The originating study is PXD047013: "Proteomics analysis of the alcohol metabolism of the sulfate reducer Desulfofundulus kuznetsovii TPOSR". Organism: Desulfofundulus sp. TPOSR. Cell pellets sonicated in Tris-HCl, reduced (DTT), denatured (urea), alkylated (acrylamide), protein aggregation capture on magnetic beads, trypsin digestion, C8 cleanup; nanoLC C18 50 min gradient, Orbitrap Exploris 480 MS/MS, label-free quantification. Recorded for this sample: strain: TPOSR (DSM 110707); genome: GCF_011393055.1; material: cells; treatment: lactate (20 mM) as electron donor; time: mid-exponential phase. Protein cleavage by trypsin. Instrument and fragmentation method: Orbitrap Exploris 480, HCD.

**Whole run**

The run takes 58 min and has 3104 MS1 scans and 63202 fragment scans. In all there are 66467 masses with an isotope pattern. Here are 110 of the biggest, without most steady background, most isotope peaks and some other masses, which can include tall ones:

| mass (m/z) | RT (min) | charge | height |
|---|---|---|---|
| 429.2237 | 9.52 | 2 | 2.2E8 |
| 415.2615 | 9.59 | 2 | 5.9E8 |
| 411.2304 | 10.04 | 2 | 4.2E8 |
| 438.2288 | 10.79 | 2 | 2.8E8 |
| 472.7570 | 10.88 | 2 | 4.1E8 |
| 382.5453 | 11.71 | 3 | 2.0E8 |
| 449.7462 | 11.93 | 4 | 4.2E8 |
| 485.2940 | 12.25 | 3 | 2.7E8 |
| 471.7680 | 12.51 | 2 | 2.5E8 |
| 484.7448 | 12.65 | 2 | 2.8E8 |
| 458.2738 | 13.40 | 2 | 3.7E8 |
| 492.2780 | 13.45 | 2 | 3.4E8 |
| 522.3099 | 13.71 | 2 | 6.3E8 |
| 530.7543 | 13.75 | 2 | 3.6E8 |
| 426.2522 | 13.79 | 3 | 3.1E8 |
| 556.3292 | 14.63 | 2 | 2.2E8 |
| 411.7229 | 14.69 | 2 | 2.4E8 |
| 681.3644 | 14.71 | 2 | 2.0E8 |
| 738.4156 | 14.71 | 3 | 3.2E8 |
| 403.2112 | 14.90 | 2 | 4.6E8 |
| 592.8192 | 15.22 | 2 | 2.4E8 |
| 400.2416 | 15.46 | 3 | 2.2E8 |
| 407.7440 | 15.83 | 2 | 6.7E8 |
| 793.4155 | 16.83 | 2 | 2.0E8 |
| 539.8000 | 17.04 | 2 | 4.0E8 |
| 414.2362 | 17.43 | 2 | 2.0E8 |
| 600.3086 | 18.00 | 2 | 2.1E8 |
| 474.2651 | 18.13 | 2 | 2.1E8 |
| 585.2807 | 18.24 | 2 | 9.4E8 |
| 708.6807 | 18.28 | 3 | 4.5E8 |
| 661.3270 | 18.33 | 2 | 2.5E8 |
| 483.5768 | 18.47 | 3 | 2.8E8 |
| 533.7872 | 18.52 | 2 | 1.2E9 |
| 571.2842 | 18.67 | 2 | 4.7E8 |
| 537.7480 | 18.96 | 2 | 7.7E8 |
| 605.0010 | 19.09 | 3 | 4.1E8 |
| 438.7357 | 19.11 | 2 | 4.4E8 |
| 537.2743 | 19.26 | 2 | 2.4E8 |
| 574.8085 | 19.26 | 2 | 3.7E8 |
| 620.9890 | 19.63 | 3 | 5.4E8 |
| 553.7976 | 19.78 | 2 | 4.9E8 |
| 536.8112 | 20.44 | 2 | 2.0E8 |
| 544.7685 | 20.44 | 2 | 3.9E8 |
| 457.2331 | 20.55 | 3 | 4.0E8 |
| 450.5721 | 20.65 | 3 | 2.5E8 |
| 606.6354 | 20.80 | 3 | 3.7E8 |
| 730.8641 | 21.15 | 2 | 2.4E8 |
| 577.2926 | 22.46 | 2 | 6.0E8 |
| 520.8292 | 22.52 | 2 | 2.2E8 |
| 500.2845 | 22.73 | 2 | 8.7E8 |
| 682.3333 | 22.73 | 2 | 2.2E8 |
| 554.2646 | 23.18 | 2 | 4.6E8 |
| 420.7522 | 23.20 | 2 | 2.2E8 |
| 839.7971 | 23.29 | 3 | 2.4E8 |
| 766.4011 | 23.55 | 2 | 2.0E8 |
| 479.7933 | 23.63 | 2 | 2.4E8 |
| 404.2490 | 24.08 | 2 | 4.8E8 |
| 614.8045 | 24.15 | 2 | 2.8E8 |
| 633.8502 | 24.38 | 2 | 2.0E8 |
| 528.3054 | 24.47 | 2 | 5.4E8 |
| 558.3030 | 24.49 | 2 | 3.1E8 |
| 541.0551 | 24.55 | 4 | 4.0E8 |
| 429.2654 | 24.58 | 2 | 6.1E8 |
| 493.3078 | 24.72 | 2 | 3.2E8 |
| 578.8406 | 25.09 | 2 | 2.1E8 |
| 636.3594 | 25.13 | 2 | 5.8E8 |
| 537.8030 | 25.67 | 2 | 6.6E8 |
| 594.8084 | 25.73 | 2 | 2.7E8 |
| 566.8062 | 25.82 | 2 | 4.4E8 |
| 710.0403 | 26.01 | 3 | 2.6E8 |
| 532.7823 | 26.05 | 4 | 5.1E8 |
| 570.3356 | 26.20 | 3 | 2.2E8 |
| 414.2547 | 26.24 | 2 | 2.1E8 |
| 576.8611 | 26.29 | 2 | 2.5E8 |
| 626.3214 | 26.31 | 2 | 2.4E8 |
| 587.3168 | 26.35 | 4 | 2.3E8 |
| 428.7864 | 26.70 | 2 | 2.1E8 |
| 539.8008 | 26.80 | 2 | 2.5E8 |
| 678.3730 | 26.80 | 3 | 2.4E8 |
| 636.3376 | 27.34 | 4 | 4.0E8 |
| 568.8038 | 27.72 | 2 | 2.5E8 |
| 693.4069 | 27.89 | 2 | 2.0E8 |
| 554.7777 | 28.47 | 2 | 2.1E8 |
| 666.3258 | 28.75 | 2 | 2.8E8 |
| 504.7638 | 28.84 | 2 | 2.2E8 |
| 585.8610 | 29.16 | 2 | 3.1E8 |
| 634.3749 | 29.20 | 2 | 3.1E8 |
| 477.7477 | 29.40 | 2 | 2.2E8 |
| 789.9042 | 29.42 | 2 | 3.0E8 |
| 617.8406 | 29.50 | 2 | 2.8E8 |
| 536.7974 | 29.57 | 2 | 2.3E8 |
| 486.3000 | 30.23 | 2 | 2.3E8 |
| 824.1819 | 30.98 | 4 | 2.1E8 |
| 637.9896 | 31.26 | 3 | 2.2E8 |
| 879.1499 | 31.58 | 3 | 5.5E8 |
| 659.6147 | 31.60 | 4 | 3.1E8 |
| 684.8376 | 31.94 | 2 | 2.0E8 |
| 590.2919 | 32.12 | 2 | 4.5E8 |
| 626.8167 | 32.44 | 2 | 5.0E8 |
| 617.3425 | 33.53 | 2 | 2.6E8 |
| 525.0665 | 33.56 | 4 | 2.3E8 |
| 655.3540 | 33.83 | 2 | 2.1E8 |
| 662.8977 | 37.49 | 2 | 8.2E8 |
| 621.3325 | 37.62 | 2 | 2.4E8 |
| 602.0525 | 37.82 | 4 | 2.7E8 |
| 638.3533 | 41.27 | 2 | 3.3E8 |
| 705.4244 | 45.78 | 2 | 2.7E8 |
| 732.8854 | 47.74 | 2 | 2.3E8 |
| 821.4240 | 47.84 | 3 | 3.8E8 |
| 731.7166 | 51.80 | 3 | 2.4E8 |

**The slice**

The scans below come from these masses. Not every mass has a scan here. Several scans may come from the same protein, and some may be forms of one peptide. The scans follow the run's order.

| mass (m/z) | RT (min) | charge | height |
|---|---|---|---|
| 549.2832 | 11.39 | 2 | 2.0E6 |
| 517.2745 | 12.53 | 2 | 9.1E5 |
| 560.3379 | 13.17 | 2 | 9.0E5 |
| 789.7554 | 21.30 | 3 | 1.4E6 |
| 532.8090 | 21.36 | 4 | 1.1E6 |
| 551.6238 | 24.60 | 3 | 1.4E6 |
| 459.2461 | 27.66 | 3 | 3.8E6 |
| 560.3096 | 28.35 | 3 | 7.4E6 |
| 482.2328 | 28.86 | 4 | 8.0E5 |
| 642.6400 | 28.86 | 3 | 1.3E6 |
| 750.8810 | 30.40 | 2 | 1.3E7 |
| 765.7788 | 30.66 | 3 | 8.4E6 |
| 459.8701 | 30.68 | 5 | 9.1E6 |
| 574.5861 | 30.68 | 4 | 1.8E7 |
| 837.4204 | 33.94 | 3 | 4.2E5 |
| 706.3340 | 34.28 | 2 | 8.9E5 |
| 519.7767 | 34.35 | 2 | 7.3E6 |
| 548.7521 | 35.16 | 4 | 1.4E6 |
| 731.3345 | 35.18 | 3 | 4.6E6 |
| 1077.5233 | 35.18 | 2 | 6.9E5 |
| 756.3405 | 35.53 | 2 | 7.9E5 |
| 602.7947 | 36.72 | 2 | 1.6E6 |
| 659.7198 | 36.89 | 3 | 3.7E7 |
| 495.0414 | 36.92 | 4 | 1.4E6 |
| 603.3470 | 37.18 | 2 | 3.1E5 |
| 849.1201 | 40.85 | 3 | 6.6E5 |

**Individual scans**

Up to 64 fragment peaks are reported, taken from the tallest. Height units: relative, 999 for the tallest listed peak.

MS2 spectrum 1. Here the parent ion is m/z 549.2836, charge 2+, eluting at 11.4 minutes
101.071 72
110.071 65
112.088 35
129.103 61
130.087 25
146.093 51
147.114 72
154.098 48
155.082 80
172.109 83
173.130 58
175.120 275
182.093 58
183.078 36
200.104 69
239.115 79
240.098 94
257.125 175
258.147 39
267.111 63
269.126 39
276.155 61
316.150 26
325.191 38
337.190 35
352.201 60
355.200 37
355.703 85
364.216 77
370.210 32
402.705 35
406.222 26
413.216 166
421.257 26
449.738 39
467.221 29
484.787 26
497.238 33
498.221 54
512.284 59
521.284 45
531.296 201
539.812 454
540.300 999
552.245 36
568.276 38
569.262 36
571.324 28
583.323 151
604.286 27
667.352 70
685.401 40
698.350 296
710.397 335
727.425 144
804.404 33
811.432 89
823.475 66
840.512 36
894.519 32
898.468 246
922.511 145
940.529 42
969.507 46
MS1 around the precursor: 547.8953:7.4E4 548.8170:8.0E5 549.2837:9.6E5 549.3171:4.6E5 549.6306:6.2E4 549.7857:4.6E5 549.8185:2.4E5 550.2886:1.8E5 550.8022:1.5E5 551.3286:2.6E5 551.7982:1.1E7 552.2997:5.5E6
Ions assigned:
- 698.350: y6
- 898.468: y8
- 413.216: y3
- 583.323: y5
- 811.432: y7
- 172.109: a2
- 147.114: y1
- 101.071: a1
- 667.352: b7-H2O
- 200.104: b2
- 110.071: imm. H
- 276.155: y2
- 129.103: y1-H2O
- 512.284: y4
- 182.093: b2-H2O
- 498.221: b5-NH3
- 969.507: y9
- 269.126: b3-H2O
- 449.738: y8 2+
- 258.147: y2-H2O
- 568.276: b6-H2O
- 183.078: b2-NH3
- 569.262: b6-NH3
- 402.705: b8-H2O 2+
- 497.238: b5-H2O
- 804.404: b8-H2O
- 467.221: b9-H2O 2+
- 316.150: int(SLD)
- 406.222: y7 2+
- 130.087: y1-NH3
Call: QASLDAVHEK (firm, 99%)
Likely interfering peptide: QQIPARVER/2 at m/z 548.82, with y1 175.120, b2 257.125, b3 370.210, y6 727.425, y7 840.512, b8 922.511

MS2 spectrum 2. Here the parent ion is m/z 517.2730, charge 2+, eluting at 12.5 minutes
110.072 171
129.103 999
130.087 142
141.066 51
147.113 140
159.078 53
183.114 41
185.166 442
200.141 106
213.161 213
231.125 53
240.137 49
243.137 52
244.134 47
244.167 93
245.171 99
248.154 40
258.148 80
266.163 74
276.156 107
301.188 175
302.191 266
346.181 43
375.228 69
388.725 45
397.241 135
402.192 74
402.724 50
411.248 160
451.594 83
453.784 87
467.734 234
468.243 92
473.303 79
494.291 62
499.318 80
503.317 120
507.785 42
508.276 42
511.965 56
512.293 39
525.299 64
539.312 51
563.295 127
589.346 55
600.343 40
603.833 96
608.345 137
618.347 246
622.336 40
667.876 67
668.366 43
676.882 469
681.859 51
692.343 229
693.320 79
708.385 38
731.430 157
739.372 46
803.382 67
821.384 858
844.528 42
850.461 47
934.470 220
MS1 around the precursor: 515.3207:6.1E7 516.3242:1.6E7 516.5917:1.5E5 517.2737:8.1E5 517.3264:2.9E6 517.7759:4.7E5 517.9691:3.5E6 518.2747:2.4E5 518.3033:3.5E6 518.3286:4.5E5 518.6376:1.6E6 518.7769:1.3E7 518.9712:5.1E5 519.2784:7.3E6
Ions assigned:
- 129.103: y1-H2O
- 821.384: y6
- 185.166: a2
- 467.734: y7 2+
- 692.343: y5
- 934.470: y7
- 213.161: b2
- 130.087: y1-NH3
- 147.113: y1
- 563.295: y4
- 276.156: y2
- 258.148: y2-H2O
- 402.192: y6-H2O 2+
- 803.382: y6-H2O
Call: VLEEMREK (firm, 99%)
Likely interfering peptide: AKHKENLLDKVEK/3 at m/z 517.97, with b2 200.141, y3 375.228, y4 503.317, y5 618.347, b6 708.385, y6 731.430

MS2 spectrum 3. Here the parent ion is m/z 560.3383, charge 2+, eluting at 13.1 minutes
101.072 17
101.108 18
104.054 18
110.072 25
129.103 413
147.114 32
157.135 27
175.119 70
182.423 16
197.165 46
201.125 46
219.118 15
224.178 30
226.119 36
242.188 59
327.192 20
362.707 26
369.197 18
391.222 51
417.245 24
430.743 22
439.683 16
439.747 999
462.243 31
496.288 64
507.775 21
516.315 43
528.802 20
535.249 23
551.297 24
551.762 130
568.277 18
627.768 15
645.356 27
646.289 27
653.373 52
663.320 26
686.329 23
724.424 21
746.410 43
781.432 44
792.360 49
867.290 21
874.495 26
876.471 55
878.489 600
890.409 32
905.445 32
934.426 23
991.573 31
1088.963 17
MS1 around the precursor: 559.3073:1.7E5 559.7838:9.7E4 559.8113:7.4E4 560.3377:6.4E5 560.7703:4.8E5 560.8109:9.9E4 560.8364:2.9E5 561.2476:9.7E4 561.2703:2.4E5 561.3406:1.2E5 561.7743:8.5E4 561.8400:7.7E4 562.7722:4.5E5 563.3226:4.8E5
Ions assigned:
- 439.747: y8 2+
- 878.489: y8
- 175.119: y1
- 496.288: y9 2+
- 242.188: b2
- 653.373: y5
- 391.222: y7 2+
- 781.432: y7
- 516.315: y4
- 226.119: int(PGA)
- 991.573: y9
- 224.178: b2-H2O
- 362.707: y6 2+
- 110.072: imm. H
- 417.245: y3
- 430.743: y8-H2O 2+
- 724.424: y6
- 327.192: y5 2+
- 101.108: a1
Call: KLPGAHVIER (firm, 99%)

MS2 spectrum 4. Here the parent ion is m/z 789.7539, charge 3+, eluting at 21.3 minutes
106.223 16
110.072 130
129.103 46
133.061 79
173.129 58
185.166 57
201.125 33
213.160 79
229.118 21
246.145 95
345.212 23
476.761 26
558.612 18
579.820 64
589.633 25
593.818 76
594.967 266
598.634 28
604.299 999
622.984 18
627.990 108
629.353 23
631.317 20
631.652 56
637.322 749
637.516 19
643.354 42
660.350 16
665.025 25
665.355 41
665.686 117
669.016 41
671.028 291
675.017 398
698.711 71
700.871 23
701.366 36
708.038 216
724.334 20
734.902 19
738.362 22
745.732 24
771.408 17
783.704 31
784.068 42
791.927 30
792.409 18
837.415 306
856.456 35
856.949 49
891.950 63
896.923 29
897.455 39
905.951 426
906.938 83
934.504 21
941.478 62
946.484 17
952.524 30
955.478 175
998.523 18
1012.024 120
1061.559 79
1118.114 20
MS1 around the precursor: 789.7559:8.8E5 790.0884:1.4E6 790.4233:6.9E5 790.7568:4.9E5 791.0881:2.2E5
Ions assigned: no assignments
Call: unidentified

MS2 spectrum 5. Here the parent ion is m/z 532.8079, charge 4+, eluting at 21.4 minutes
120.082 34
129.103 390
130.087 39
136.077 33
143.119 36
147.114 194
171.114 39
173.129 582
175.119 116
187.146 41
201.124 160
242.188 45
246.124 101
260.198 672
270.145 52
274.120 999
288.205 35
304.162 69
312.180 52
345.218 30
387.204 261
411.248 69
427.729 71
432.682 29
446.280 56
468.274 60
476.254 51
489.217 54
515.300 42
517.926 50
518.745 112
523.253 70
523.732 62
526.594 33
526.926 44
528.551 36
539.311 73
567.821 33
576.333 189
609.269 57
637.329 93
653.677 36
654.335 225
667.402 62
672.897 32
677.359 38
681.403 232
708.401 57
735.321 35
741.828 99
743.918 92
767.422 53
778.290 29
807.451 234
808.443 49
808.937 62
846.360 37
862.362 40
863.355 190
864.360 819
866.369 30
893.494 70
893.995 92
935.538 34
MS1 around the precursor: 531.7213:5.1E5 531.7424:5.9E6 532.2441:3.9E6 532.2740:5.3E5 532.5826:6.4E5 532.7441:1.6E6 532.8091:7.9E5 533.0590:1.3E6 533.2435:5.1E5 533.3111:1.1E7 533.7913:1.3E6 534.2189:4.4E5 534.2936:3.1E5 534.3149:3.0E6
Ions assigned: no assignments
Call: not identified

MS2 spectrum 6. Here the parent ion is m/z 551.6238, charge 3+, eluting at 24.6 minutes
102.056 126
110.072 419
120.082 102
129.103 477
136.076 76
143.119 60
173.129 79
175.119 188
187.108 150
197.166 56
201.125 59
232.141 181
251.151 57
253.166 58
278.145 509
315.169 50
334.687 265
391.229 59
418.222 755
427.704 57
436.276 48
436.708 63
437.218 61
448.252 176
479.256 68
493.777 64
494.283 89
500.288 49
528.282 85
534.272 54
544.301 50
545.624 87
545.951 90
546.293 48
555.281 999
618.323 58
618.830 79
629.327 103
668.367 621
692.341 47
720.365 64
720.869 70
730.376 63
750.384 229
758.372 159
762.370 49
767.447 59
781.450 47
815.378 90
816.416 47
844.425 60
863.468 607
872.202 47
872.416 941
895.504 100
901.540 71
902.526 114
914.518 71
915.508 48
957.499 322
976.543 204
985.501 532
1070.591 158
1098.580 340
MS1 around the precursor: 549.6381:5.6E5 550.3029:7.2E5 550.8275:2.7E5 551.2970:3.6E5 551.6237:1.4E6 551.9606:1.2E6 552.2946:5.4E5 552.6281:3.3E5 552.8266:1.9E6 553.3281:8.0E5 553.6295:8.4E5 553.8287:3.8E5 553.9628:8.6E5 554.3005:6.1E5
Ions assigned:
- 555.281: y4
- 872.416: b8
- 418.222: y3
- 668.367: y5
- 985.501: b9
- 278.145: y4 2+
- 110.072: imm. H
- 1098.580: b10
- 957.499: a9
- 334.687: y5 2+
- 175.119: y1
- 232.141: y2
- 448.252: y8 2+
- 758.372: b6
- 1070.591: a10
- 102.056: imm. E
- 629.327: b5
- 895.504: y8
- 545.951: prec-NH3 3+
- 545.624: prec-H2O 3+
- 528.282: b4
- 618.830: b11 2+ isotope
- 730.376: a6
- 436.708: b8 2+
- 844.425: a8
- 391.229: y6 2+
- 253.166: b2-NH3
- 618.323: b11 2+
- 427.704: b8-H2O 2+
- 251.151: int(LH)
- 315.169: b5 2+
- 500.288: a4
- 781.450: y6
- 692.341: y12 2+
Call: IREETEGGILHWGR (firm, 99%)

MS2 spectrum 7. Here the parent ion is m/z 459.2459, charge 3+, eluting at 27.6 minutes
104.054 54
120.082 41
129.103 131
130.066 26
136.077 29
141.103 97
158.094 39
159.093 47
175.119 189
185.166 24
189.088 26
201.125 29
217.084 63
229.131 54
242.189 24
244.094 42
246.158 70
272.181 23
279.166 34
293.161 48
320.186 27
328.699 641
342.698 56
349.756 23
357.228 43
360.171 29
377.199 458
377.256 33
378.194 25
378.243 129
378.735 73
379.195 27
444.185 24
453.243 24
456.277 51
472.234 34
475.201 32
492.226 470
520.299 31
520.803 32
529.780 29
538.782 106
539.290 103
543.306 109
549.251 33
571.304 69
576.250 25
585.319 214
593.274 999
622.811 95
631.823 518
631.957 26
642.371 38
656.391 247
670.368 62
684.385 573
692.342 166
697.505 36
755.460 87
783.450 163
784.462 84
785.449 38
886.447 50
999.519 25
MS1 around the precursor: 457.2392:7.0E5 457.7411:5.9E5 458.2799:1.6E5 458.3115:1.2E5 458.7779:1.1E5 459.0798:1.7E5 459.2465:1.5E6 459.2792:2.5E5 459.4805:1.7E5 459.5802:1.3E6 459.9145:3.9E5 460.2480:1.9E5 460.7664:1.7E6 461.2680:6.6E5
Ions assigned:
- 593.274: y5
- 684.385: b5
- 631.823: y10 2+
- 492.226: y4
- 377.199: y3
- 656.391: a5
- 585.319: b4
- 175.119: y1
- 692.342: y6
- 783.450: b6
- 538.782: y9 2+
- 622.811: y10-H2O 2+
- 755.460: a6
- 246.158: y2
- 571.304: int(WREV)
- 217.084: int(TD)
- 342.698: b5 2+
- 229.131: y2-NH3
- 104.054: imm. M
- 456.277: b3
- 293.161: b4 2+
- 159.093: imm. W
- 158.094: y1-NH3
- 472.234: int(WRE)
- 475.201: y4-NH3
- 360.171: y3-NH3
- 201.125: int(VT)
- 529.780: y9-H2O 2+
- 189.088: int(TD-CO)
- 576.250: y5-NH3
- 999.519: b8
- 453.243: prec-H2O 3+
Call: LWREVVTDMAR (firm, 99%)

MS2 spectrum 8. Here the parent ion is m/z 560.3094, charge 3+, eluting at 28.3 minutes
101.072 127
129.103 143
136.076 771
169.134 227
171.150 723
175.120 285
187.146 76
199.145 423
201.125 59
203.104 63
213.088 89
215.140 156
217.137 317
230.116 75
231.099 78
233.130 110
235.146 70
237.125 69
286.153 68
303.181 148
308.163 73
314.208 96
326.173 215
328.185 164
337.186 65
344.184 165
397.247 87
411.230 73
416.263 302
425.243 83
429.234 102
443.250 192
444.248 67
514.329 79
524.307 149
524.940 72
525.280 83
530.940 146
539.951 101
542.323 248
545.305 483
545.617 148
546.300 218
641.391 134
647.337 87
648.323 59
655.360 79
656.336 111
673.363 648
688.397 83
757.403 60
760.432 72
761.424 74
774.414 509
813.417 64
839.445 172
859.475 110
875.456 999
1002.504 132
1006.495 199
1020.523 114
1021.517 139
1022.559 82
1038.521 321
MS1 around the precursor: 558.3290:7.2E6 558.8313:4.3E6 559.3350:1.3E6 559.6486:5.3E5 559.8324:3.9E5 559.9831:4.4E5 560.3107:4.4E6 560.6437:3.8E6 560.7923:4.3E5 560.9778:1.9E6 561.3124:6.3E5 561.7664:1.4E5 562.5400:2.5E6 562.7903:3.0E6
Ions assigned:
- 875.456: y7
- 136.076: imm. Y
- 171.150: a2
- 673.363: y5
- 774.414: y6
- 545.305: y4
- 199.145: b2
- 1038.521: y8
- 416.263: y3
- 175.120: y1
- 542.323: b5
- 326.173: int(ETL-H2O)
- 443.250: int(VETL)
- 344.184: int(ETL)
- 328.185: b3
- 215.140: int(TL)
- 524.307: b5-H2O
- 303.181: y2
- 1021.517: y8-H2O isotope
- 641.391: b6
- 101.072: imm. Q
- 1020.523: y8-H2O
- 656.336: y5-NH3
- 429.234: b4
- 314.208: int(TLV)
- 213.088: int(ET-H2O)
- 514.329: a5
- 655.360: y5-H2O
- 231.099: int(ET)
- 187.146: int(TL-CO)
- 230.116: int(TQ)
- 411.230: b4-H2O
- 286.153: y2-NH3
- 337.186: y5 2+
- 203.104: int(TT)
Call: VVETLVYTTQEIQR (firm, 99%)

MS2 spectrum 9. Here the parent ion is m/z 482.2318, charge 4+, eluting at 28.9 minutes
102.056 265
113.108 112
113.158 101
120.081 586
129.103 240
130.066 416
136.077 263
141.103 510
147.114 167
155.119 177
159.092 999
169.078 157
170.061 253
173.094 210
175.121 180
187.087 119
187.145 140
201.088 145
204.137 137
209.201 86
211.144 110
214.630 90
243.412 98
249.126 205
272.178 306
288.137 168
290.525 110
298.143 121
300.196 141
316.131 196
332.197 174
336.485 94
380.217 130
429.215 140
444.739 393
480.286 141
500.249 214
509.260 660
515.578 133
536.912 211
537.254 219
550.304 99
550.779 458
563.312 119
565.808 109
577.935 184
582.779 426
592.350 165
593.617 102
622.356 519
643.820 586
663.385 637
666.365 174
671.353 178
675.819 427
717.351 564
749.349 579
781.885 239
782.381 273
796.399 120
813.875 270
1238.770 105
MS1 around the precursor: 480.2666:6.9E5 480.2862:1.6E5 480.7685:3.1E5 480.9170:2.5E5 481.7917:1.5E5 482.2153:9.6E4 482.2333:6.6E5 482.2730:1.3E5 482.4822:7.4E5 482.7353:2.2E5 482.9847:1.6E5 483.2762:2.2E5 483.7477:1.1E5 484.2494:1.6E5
Ions assigned:
- 159.092: imm. W
- 509.260: y8 2+
- 120.081: imm. F
- 643.820: y10-CH4SO 2+
- 749.349: y11 2+
- 717.351: y11-CH4SO 2+
- 550.779: y9-CH4SO 2+
- 675.819: y10 2+
- 582.779: y9 2+
- 444.739: y7 2+
- 272.178: a2
- 813.875: y12 2+
- 102.056: imm. E
- 175.121: y1
- 429.215: b3
- 380.217: y6 2+
Call: IWEFWM[Oxidation]EEGKNRER (firm, 99%)

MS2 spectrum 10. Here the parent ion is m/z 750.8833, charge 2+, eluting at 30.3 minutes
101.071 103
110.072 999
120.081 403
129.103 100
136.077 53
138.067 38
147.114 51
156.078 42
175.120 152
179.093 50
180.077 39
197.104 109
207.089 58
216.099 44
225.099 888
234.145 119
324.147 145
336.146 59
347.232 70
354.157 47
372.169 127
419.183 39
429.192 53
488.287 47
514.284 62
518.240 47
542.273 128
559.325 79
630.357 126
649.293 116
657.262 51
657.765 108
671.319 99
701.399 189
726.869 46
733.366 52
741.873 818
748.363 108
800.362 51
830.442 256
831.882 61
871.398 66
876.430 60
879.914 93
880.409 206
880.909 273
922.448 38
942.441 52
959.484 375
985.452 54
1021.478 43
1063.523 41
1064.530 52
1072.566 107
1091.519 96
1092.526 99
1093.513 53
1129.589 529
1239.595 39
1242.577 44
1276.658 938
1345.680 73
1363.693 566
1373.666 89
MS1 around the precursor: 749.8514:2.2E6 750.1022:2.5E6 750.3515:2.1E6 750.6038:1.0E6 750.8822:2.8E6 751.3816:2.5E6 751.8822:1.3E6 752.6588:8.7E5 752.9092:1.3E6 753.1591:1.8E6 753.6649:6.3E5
Ions assigned:
- 110.072: imm. H
- 1276.658: y12
- 225.099: b2
- 741.873: prec-H2O 2+
- 1363.693: y13
- 1129.589: y11
- 120.081: imm. F
- 959.484: y9
- 830.442: y8
- 701.399: y7
- 175.120: y1
- 542.273: b5
- 372.169: b3
- 630.357: y6
- 197.104: a2
- 1072.566: y10
- 671.319: b6
- 559.325: y5
- 1345.680: y13-H2O
- 871.398: b8
- 514.284: a5
- 207.089: b2-H2O
- 429.192: b4
- 942.441: b9
- 800.362: b7
- 488.287: y4
- 354.157: b3-H2O
Call: HSFGLEEAAAAVE[Methyl]R (good, 85%)

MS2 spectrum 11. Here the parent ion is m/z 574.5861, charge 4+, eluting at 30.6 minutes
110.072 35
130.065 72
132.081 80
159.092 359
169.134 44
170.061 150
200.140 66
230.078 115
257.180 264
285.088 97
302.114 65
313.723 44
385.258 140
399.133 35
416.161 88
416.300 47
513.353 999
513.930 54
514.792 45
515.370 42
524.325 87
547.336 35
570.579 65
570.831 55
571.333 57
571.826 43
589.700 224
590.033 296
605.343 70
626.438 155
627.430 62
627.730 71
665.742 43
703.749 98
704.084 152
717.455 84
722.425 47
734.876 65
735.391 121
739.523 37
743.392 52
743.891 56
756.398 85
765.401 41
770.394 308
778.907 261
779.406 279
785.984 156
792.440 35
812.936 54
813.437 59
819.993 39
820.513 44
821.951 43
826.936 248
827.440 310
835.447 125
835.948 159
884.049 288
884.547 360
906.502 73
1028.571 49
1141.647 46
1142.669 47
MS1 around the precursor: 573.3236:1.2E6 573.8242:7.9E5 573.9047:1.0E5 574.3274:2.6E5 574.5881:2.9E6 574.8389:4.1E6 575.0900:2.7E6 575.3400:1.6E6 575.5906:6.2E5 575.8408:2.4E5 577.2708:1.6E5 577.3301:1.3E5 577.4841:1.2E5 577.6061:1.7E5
Ions assigned:
- 513.353: y4
- 884.547: y16 2+ isotope
- 159.092: imm. W
- 827.440: b15-NH3 2+ isotope
- 770.394: b14-NH3 2+
- 590.033: y16 3+ isotope
- 884.049: y16 2+
- 779.406: b14 2+ isotope
- 257.180: y4 2+
- 778.907: b14 2+
- 826.936: b15-NH3 2+
- 589.700: y16 3+
- 835.948: b15 2+ isotope
- 785.984: y14 2+
- 626.438: y5
- 704.084: y19 3+ isotope
- 835.447: b15 2+
- 230.078: int(DN)
- 703.749: y19 3+
- 416.161: b3
- 524.325: y14 3+
- 717.455: y13 2+
- 200.140: y3-NH3 2+
- 302.114: b2
- 734.876: b13-NH3 2+
- 743.891: b13 2+ isotope
- 743.392: b13 2+
- 416.300: y3
- 313.723: y5 2+
- 739.523: y6
- 399.133: b3-NH3
- 110.072: imm. H
Call: WDNLPVHLRPEAGALLPLRK (firm, 99%)

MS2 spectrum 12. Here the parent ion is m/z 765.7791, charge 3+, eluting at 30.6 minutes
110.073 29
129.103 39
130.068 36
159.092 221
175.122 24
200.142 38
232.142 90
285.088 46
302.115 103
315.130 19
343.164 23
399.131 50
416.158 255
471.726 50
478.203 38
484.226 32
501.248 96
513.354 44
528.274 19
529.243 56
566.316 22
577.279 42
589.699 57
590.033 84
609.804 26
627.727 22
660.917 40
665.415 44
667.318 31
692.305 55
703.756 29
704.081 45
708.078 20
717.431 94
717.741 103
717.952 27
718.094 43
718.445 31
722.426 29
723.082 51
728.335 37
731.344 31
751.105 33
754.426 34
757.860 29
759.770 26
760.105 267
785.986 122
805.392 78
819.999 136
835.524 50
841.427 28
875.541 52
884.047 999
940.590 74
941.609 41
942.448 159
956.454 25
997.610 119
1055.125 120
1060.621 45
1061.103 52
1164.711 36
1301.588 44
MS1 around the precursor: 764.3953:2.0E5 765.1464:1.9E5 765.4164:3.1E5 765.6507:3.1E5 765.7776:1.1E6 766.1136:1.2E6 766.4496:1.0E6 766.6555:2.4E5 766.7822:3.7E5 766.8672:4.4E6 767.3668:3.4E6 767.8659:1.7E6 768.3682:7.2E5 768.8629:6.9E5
The same neutral mass as scan 11, in a different charge state and at about the same time. The peaks in common include scan 11's b2, b3, y4, y14 2+, y16 2+ and y19 3+.
Ions assigned:
- 884.047: y16 2+
- 760.105: prec-NH3 3+
- 416.158: b3
- 159.092: imm. W
- 785.986: y14 2+
- 1055.125: y19 2+
- 997.610: y18 2+
- 302.115: b2
- 501.248: a4
- 940.590: y17 2+
- 529.243: b4
- 875.541: y16-NH3 2+
- 399.131: b3-NH3
- 835.524: y15 2+
- 513.354: y4
- 660.917: y12 2+
- 129.103: y1-H2O
- 200.142: y3-NH3 2+
- 1164.711: y11
- 703.756: y19 3+
- 110.073: imm. H
- 759.770: prec-H2O 3+
- 343.164: int(DNL)
- 566.316: b9 2+
Call: WDNLPVHLRPEAGALLPLRK (good, 90%)

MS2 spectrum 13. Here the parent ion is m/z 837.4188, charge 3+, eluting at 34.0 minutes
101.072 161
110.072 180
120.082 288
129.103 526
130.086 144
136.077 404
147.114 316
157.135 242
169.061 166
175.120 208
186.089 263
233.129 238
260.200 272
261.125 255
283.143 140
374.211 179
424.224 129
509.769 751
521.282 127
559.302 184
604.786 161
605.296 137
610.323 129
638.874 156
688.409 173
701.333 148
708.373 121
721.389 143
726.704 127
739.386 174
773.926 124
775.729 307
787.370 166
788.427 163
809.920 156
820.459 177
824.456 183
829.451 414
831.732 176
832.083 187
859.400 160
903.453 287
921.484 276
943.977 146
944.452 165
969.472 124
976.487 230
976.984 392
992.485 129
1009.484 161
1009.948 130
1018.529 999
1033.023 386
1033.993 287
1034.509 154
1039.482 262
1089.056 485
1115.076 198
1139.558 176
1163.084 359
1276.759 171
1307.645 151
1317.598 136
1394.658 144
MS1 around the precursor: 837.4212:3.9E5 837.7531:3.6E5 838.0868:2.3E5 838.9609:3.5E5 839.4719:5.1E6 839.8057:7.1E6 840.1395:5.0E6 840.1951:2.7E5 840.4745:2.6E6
Ions assigned:
- 1018.529: y9
- 509.769: y9 2+
- 129.103: y1-H2O
- 136.077: imm. Y
- 976.984: y16 2+ isotope
- 1033.023: y17 2+
- 1163.084: y19 2+
- 147.114: y1
- 775.729: y19 3+
- 120.082: imm. F
- 903.453: y8-H2O
- 921.484: y8
- 260.200: y2
- 186.089: b2
- 261.125: int(PY)
- 233.129: int(PY-CO)
- 976.487: y16 2+
- 559.302: y10 2+
- 374.211: int(PYI)
- 831.732: prec-NH3 3+
- 169.061: b2-NH3
- 809.920: y14 2+
- 130.086: y1-NH3
- 283.143: b3
- 424.224: y7-NH3 2+
- 521.282: int(PYIF)
Call: ANPYIFWKEEDVPGGFERDIK (firm, 99%)

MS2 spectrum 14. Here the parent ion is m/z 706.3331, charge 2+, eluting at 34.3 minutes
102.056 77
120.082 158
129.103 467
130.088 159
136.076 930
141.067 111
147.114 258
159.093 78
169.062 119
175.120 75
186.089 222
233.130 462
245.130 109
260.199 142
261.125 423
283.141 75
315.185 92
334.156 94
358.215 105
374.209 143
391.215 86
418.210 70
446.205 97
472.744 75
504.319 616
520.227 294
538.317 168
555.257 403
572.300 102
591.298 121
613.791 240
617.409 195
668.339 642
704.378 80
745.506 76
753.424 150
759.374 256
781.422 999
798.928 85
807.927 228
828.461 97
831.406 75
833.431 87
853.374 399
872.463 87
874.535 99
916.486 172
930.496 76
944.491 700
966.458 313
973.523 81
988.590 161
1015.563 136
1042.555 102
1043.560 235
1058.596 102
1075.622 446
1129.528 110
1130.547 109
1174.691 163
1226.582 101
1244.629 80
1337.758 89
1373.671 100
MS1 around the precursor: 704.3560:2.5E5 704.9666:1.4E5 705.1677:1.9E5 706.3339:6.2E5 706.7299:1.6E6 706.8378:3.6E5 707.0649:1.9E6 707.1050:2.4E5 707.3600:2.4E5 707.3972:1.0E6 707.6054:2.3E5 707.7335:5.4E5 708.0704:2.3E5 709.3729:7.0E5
Compared with scan 13, the neutral mass is about 1098.58 Da lighter. Shared peaks include scan 13's b2 and b3. Shifted by that mass, divided by the ion's charge: scan 13's y19 2+ to 613.791 (y9 2+ here).
Ions assigned:
- 136.076: imm. Y
- 853.374: y6
- 966.458: y7
- 520.227: y4
- 613.791: y9 2+
- 186.089: b2
- 120.082: imm. F
- 374.209: int(PYI)
- 591.298: int(FWKE)
- 169.062: b2-NH3
- 1129.528: y8
- 1226.582: y9
- 446.205: b4
- 159.093: imm. W
- 102.056: imm. E
- 283.141: b3
- 418.210: a4
Call: ANPYIFWKEED (firm, 99%)

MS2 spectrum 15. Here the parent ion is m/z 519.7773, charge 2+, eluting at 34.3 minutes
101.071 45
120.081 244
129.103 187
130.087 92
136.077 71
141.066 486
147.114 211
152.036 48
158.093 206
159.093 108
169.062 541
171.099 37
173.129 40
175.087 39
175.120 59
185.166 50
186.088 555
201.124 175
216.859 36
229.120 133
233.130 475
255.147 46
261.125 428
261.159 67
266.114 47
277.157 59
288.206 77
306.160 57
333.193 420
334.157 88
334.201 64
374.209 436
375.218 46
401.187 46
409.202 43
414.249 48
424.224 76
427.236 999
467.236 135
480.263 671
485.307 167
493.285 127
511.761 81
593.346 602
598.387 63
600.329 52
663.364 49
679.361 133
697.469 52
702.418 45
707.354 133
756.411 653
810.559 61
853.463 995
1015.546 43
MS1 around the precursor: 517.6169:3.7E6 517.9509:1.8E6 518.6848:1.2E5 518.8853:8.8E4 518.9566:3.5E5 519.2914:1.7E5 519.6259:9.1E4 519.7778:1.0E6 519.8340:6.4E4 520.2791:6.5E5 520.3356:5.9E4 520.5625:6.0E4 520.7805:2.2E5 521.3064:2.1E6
Compared with scan 14, this peptide measures about 373.11 Da lighter. Shared peaks include scan 14's b2. Shifted by that mass: that scan's y4 to 147.114 (y1 here), y6 to 480.263 (y3 here), y7 to 593.346 (y4 here), y8 to 756.411 (y5 here), y9 to 853.463 (y6 here).
Ions assigned:
- 427.236: y6 2+
- 853.463: y6
- 480.263: y3
- 756.411: y5
- 593.346: y4
- 186.088: b2
- 169.062: b2-NH3
- 233.130: int(PY-CO)
- 374.209: int(PYI)
- 261.125: int(PY)
- 333.193: y2
- 120.081: imm. F
- 147.114: y1
- 158.093: a2
- 129.103: y1-H2O
- 707.354: int(PYIFW)
- 159.093: imm. W
- 130.087: y1-NH3
- 334.157: int(FW)
- 424.224: int(YIF)
- 136.077: imm. Y
- 261.159: int(IF)
- 277.157: int(YI)
- 306.160: int(FW-CO)
- 266.114: b3-NH3
- 255.147: a3
Call: ANPYIFWK (firm, 99%)

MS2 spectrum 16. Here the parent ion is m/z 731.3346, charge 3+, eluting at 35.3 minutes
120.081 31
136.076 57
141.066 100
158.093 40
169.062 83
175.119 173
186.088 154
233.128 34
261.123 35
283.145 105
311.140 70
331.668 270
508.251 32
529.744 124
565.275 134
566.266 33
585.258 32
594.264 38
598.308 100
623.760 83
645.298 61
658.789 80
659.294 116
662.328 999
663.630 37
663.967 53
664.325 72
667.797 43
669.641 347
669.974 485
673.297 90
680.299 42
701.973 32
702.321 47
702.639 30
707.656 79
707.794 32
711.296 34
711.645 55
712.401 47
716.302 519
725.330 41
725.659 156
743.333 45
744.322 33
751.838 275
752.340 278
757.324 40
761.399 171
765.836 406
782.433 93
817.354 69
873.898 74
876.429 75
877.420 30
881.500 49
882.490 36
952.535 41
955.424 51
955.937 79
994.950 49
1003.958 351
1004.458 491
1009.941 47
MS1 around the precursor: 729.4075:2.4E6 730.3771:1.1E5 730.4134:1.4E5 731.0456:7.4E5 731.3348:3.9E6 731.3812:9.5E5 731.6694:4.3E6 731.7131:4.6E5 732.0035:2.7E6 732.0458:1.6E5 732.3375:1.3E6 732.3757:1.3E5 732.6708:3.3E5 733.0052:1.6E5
Compared with scan 13, this peptide measures about 318.25 Da lighter. The peaks in common include scan 13's b2 and b3. Moved by the same mass, divided by the ion's charge: scan 13's y16 2+ to 817.354 (y13 2+ here), y17 2+ to 873.898 (y14 2+ here), y19 2+ to 1003.958 (y16 2+ here), y19 3+ to 669.641 (y16 3+ here).
Ions assigned:
- 662.328: y6
- 716.302: b11 2+
- 1004.458: y16 2+ isotope
- 669.974: y16 3+ isotope
- 765.836: b12 2+
- 1003.958: y16 2+
- 669.641: y16 3+
- 331.668: y6 2+
- 175.119: y1
- 761.399: y7
- 725.659: prec-NH3 3+
- 186.088: b2
- 565.275: y5
- 659.294: b10 2+ isotope
- 283.145: b3
- 169.062: b2-NH3
- 658.789: b10 2+
- 707.656: y17 3+
- 876.429: y8
- 873.898: y14 2+
- 817.354: y13 2+
- 645.298: y6-NH3
- 136.076: imm. Y
- 955.424: y15 2+
- 994.950: y16-H2O 2+
- 725.330: prec-H2O 3+
- 757.324: b12-NH3 2+
- 158.093: a2
- 594.264: b9 2+
- 261.123: int(PY)
- 233.128: int(PY-CO)
- 585.258: b9-H2O 2+
- 508.251: y4
- 707.794: b11-NH3 2+
- 120.081: imm. F
Call: ANPYIFWKEEDVPGGFER with a calcium ion in place of two protons (+37.947 Da) (unlocalised) (good, 90%)

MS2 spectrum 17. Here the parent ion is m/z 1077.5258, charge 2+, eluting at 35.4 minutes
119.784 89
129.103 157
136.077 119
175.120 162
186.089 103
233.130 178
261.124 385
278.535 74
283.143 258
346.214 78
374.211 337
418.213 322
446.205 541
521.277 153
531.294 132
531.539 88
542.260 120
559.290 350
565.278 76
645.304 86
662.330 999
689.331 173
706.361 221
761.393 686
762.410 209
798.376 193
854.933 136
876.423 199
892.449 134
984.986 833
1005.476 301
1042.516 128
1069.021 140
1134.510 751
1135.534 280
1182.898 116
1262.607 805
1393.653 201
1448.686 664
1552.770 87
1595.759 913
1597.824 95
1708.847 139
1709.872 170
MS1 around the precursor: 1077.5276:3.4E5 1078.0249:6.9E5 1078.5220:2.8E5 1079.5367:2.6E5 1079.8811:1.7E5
Against scan 16, the neutral mass is about 37.94 Da lighter. Shared peaks include scan 16's b2, b3, y1, y5, y6, y7 and y8. Moved by the same mass, divided by the ion's charge: that scan's y13 2+ to 798.376, y14 2+ to 854.933, y16 2+ to 984.986.
Ions assigned:
- 662.330: y6
- 1595.759: y13
- 984.986: y16 2+
- 1262.607: y11
- 1134.510: y10
- 761.393: y7
- 1448.686: y12
- 446.205: b4
- 261.124: int(PY)
- 559.290: b5
- 374.211: int(PYI)
- 418.213: a4
- 1005.476: y9
- 283.143: b3
- 706.361: b6
- 1393.653: b11
- 876.423: y8
- 798.376: y13 2+
- 233.130: int(PY-CO)
- 689.331: b6-NH3
- 175.120: y1
- 521.277: int(PYIF)
- 1069.021: prec-NH3 2+
- 1708.847: y14
- 854.933: y14 2+
- 892.449: b7
- 531.294: a5
- 542.260: b5-NH3
- 136.077: imm. Y
- 186.089: b2
- 645.304: y6-NH3
- 565.278: y5
Call: ANPYIFWKEEDVPGGFER (firm, 99%)

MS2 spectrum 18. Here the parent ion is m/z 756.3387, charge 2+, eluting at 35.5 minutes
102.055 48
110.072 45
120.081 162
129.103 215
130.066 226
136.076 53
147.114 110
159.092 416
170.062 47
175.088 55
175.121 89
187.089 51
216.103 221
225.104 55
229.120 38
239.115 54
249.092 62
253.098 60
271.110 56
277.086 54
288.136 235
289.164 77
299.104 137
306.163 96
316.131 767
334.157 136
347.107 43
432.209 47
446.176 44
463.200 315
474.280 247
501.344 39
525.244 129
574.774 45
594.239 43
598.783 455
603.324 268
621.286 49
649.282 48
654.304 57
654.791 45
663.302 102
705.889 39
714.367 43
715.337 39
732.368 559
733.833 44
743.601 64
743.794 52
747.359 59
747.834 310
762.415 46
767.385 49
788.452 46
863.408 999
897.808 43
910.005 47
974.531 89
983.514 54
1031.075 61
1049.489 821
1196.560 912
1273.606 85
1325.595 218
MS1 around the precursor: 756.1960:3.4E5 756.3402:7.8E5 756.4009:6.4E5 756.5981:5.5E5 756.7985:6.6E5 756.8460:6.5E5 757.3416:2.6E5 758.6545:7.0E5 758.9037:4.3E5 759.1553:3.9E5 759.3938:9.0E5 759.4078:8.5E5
Ions assigned:
- 863.408: y7
- 1196.560: y9
- 1049.489: y8
- 316.131: b2
- 732.368: y6
- 598.783: y9 2+
- 159.092: imm. W
- 463.200: b3
- 747.834: prec-NH3 2+
- 603.324: y5
- 474.280: y4
- 288.136: a2
- 1325.595: y10
- 120.081: imm. F
- 334.157: int(FW)
- 525.244: y8 2+
- 663.302: y10 2+
- 306.163: int(FW-CO)
- 175.121: y1
- 289.164: y2
- 654.304: y10-H2O 2+
- 621.286: a4
- 649.282: b4
- 102.055: imm. E
- 432.209: y7 2+
- 654.791: y10-NH3 2+
- 594.239: int(EFWM)
- 715.337: y6-NH3
Call: WEFWMEEGKNR (good, 90%)

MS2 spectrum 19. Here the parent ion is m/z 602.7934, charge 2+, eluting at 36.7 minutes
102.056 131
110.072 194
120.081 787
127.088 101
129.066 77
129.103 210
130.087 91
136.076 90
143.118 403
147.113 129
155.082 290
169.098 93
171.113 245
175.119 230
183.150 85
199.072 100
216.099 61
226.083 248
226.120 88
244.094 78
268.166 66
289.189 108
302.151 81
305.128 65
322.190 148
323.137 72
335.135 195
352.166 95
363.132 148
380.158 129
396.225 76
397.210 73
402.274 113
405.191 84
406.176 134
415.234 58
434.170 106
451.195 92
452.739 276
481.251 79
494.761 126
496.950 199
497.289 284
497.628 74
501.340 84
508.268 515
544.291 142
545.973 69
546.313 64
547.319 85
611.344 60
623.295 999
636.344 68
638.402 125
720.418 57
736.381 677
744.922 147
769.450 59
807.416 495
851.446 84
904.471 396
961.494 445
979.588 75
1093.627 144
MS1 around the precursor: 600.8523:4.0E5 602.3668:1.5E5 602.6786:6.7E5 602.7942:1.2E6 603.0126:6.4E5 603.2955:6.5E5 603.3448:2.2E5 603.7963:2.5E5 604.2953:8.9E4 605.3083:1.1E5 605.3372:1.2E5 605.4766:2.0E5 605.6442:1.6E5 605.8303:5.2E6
Ions assigned:
- 623.295: y4
- 120.081: imm. F
- 736.381: y5
- 508.268: y3
- 807.416: y6
- 961.494: y8
- 904.471: y7
- 155.082: int(GP)
- 452.739: y7 2+
- 226.083: b2-H2O
- 175.119: y1
- 322.190: y2
- 102.056: a1
- 380.158: b4-H2O
- 127.088: int(GP-CO)
- 169.098: int(PA)
- 451.195: b5-H2O
- 226.120: int(GPA)
- 481.251: y8 2+
- 244.094: b2
- 397.210: int(PALD)
- 216.099: a2
Call: ENGPALDWFR (firm, 99%)
Likely interfering peptide: AVFPGIQGGPLMHVIAAK/3 at m/z 602.68, with y1 147.113, b2 171.113, y3 289.189, y4 402.274, b4 415.234, y5 501.340, y6 638.402, y11 1093.627

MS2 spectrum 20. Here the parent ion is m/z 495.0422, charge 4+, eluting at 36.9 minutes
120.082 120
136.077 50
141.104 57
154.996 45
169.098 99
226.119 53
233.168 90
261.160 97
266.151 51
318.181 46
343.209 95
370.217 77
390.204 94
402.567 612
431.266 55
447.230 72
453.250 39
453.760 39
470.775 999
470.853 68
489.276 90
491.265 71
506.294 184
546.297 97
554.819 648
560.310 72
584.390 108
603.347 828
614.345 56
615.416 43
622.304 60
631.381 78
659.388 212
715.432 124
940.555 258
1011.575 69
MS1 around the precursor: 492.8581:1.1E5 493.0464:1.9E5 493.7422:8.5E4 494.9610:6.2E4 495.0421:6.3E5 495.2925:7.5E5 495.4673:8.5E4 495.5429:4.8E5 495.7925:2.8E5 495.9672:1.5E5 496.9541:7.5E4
Ions assigned:
- 470.775: y8 2+
- 603.347: y11 2+
- 554.819: y10 2+
- 402.567: y11 3+
- 506.294: y9 2+
- 715.432: y6
- 120.082: imm. F
- 584.390: y5
- 169.098: int(PA)
- 261.160: b2
- 343.209: y3
- 390.204: b3
- 233.168: a2
- 489.276: b4
- 370.217: y10 3+
- 491.265: int(PPAPQ)
- 1011.575: y9
- 622.304: int(PPAPQM)
- 141.104: int(PA-CO)
- 226.119: int(PQ)
- 266.151: int(PPA)
Call: FLEVIGLPPAPQMIKAPR (firm, 99%)

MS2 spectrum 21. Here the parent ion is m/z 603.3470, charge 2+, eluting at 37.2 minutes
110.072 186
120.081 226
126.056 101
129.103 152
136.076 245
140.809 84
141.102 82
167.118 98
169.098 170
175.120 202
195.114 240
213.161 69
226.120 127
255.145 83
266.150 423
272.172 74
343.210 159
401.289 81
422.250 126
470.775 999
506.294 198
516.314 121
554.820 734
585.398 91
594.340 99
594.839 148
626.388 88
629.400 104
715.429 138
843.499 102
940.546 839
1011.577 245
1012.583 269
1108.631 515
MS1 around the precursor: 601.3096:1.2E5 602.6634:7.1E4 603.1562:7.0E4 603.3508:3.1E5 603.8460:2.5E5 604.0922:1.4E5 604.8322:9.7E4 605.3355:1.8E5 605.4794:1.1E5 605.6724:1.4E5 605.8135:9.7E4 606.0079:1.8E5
Relative to scan 20, the neutral mass is about 771.46 Da lighter. Shared peaks include scan 20's y3, y6, y8 2+, y9, y9 2+ and y10 2+.
Ions assigned:
- 470.775: y8 2+
- 940.546: y8
- 554.820: y10 2+
- 1108.631: y10
- 266.150: b3
- 1012.583: y9 isotope
- 1011.577: y9
- 195.114: b2
- 175.120: y1
- 506.294: y9 2+
- 169.098: int(PA)
- 343.210: y3
- 594.839: prec-NH3 2+
- 715.429: y6
- 226.120: int(PQ)
- 422.250: y7 2+
- 843.499: y7
- 594.340: prec-H2O 2+
- 167.118: a2
- 255.145: y2-NH3
- 141.102: int(PA-CO)
- 272.172: y2
Call: PPAPQMIKAPR (firm, 99%)

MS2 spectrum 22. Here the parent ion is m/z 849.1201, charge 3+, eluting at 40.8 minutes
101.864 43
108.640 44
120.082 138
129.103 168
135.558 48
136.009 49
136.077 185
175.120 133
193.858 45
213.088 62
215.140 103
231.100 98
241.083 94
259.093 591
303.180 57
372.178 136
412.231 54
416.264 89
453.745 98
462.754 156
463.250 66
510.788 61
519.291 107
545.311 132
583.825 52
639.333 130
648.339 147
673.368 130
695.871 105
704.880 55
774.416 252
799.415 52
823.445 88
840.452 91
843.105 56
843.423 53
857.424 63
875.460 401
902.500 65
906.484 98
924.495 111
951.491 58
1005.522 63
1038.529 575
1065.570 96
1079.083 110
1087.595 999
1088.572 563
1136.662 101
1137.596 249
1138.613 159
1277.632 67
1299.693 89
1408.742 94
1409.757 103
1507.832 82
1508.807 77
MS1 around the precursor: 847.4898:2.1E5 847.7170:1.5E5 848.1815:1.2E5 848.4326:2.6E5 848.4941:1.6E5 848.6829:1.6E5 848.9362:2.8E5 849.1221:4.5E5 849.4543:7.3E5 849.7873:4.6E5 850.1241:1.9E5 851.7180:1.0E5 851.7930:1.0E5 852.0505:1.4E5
Relative to scan 8, the neutral mass is about 866.43 Da heavier. Recurring here: scan 8's y1, y2, y3, y4, y5, y6, y7 and y8. Shifted by that mass: that scan's b2 to 1065.570 (b10 here), b5 to 1408.742 (b13 here), b6 to 1507.832 (b14 here).
Ions assigned:
- 1087.595: y19 2+
- 259.093: b2
- 1038.529: y8
- 875.460: y7
- 774.416: y6
- 1137.596: y9
- 136.077: imm. Y
- 648.339: b12 2+
- 372.178: b3
- 175.120: y1
- 545.311: y4
- 639.333: b12-H2O 2+
- 673.368: y5
- 1079.083: y19-NH3 2+
- 695.871: b13-H2O 2+
- 1409.757: b13 isotope
- 215.140: int(TL)
- 231.100: a2
- 1065.570: b10
- 1408.742: b13
- 241.083: b2-H2O
- 416.264: y3
- 1507.832: b14
- 303.180: y2
- 843.105: prec-H2O 3+
- 704.880: b13 2+
Call: EEIPGGQRVVETLVYTTQEIQR (firm, 99%)

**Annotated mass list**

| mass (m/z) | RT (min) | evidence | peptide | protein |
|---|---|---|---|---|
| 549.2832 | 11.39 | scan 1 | QASLDAVHEK | DUF1156 domain-containing protein (A0A6N7ISJ9) |
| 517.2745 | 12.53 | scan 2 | VLEEMREK | DUF1156 domain-containing protein (A0A6N7ISJ9) |
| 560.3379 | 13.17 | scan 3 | KLPGAHVIER | DUF1156 domain-containing protein (A0A6N7ISJ9) |
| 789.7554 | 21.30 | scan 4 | unknown | - |
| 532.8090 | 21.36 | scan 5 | unknown | - |
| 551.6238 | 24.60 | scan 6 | IREETEGGILHWGR | DUF1156 domain-containing protein (A0A6N7ISJ9) |
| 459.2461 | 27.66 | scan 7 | LWREVVTDMAR | leuB |
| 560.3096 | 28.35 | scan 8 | VVETLVYTTQEIQR | leuB |
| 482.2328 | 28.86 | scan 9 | IWEFWM[Oxidation]EEGKNRER | Dissimilatory sulfite reductase alpha subunit (A0A1M6D9M2) |
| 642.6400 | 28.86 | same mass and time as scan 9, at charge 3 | IWEFWM[Oxidation]EEGKNRER | Dissimilatory sulfite reductase alpha subunit (A0A1M6D9M2) |
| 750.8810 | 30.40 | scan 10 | HSFGLEEAAAAVE[Methyl]R | leuB |
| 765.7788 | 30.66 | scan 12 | WDNLPVHLRPEAGALLPLRK | leuB |
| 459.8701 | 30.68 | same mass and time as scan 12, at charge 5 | WDNLPVHLRPEAGALLPLRK | leuB |
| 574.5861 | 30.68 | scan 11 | WDNLPVHLRPEAGALLPLRK | leuB |
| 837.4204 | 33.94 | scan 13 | ANPYIFWKEEDVPGGFERDIK | Dissimilatory sulfite reductase alpha subunit (A0A1M6D9M2) |
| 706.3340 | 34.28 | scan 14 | ANPYIFWKEED | Dissimilatory sulfite reductase alpha subunit (A0A1M6D9M2) |
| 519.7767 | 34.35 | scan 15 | ANPYIFWK | Dissimilatory sulfite reductase alpha subunit (A0A1M6D9M2) |
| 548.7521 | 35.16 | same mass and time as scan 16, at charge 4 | ANPYIFWKEEDVPGGFER with a calcium ion in place of two protons (+37.947 Da) (unlocalised) | Dissimilatory sulfite reductase alpha subunit (A0A1M6D9M2) |
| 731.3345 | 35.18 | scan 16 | ANPYIFWKEEDVPGGFER, carrying a calcium ion in place of two protons (+37.947 Da) at an undetermined site | Dissimilatory sulfite reductase alpha subunit (A0A1M6D9M2) |
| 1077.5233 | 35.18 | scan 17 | ANPYIFWKEEDVPGGFER | Dissimilatory sulfite reductase alpha subunit (A0A1M6D9M2) |
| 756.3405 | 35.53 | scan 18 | WEFWMEEGKNR | Dissimilatory sulfite reductase alpha subunit (A0A1M6D9M2) |
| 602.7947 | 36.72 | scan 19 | ENGPALDWFR | DUF1156 domain-containing protein (A0A6N7ISJ9) |
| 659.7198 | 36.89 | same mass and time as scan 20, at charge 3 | FLEVIGLPPAPQMIKAPR | Dissimilatory sulfite reductase alpha subunit (A0A1M6D9M2) |
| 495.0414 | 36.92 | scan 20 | FLEVIGLPPAPQMIKAPR | Dissimilatory sulfite reductase alpha subunit (A0A1M6D9M2) |
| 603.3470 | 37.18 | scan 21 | PPAPQMIKAPR | Dissimilatory sulfite reductase alpha subunit (A0A1M6D9M2) |
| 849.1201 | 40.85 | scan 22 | EEIPGGQRVVETLVYTTQEIQR | leuB |

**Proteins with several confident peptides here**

- Scans 1, 2, 3, 6 and 19: 5 peptides of DUF1156 domain-containing protein (GFC01_12360, A0A6N7ISJ9, Desulfofundulus thermobenzoicus). These scans cover residues 40-49, 108-141 and 820-827 of its 1089 residues.
- Scans 7, 8, 10, 11, 12 and 22: 5 peptides of 3-isopropylmalate dehydrogenase (leuB, A0A1M6E4N2, Desulfofundulus thermosubterraneus). These scans cover residues 79-98, 149-170, 200-210 and 306-319 of its 361 residues.
- Scans 9, 13, 14, 15, 16, 17, 18, 20 and 21: 8 peptides of Dissimilatory sulfite reductase alpha subunit (SAMN02745219_00872, A0A1M6D9M2, Desulfofundulus thermosubterraneus). These scans cover residues 399-412 and 425-463 of its 471 residues.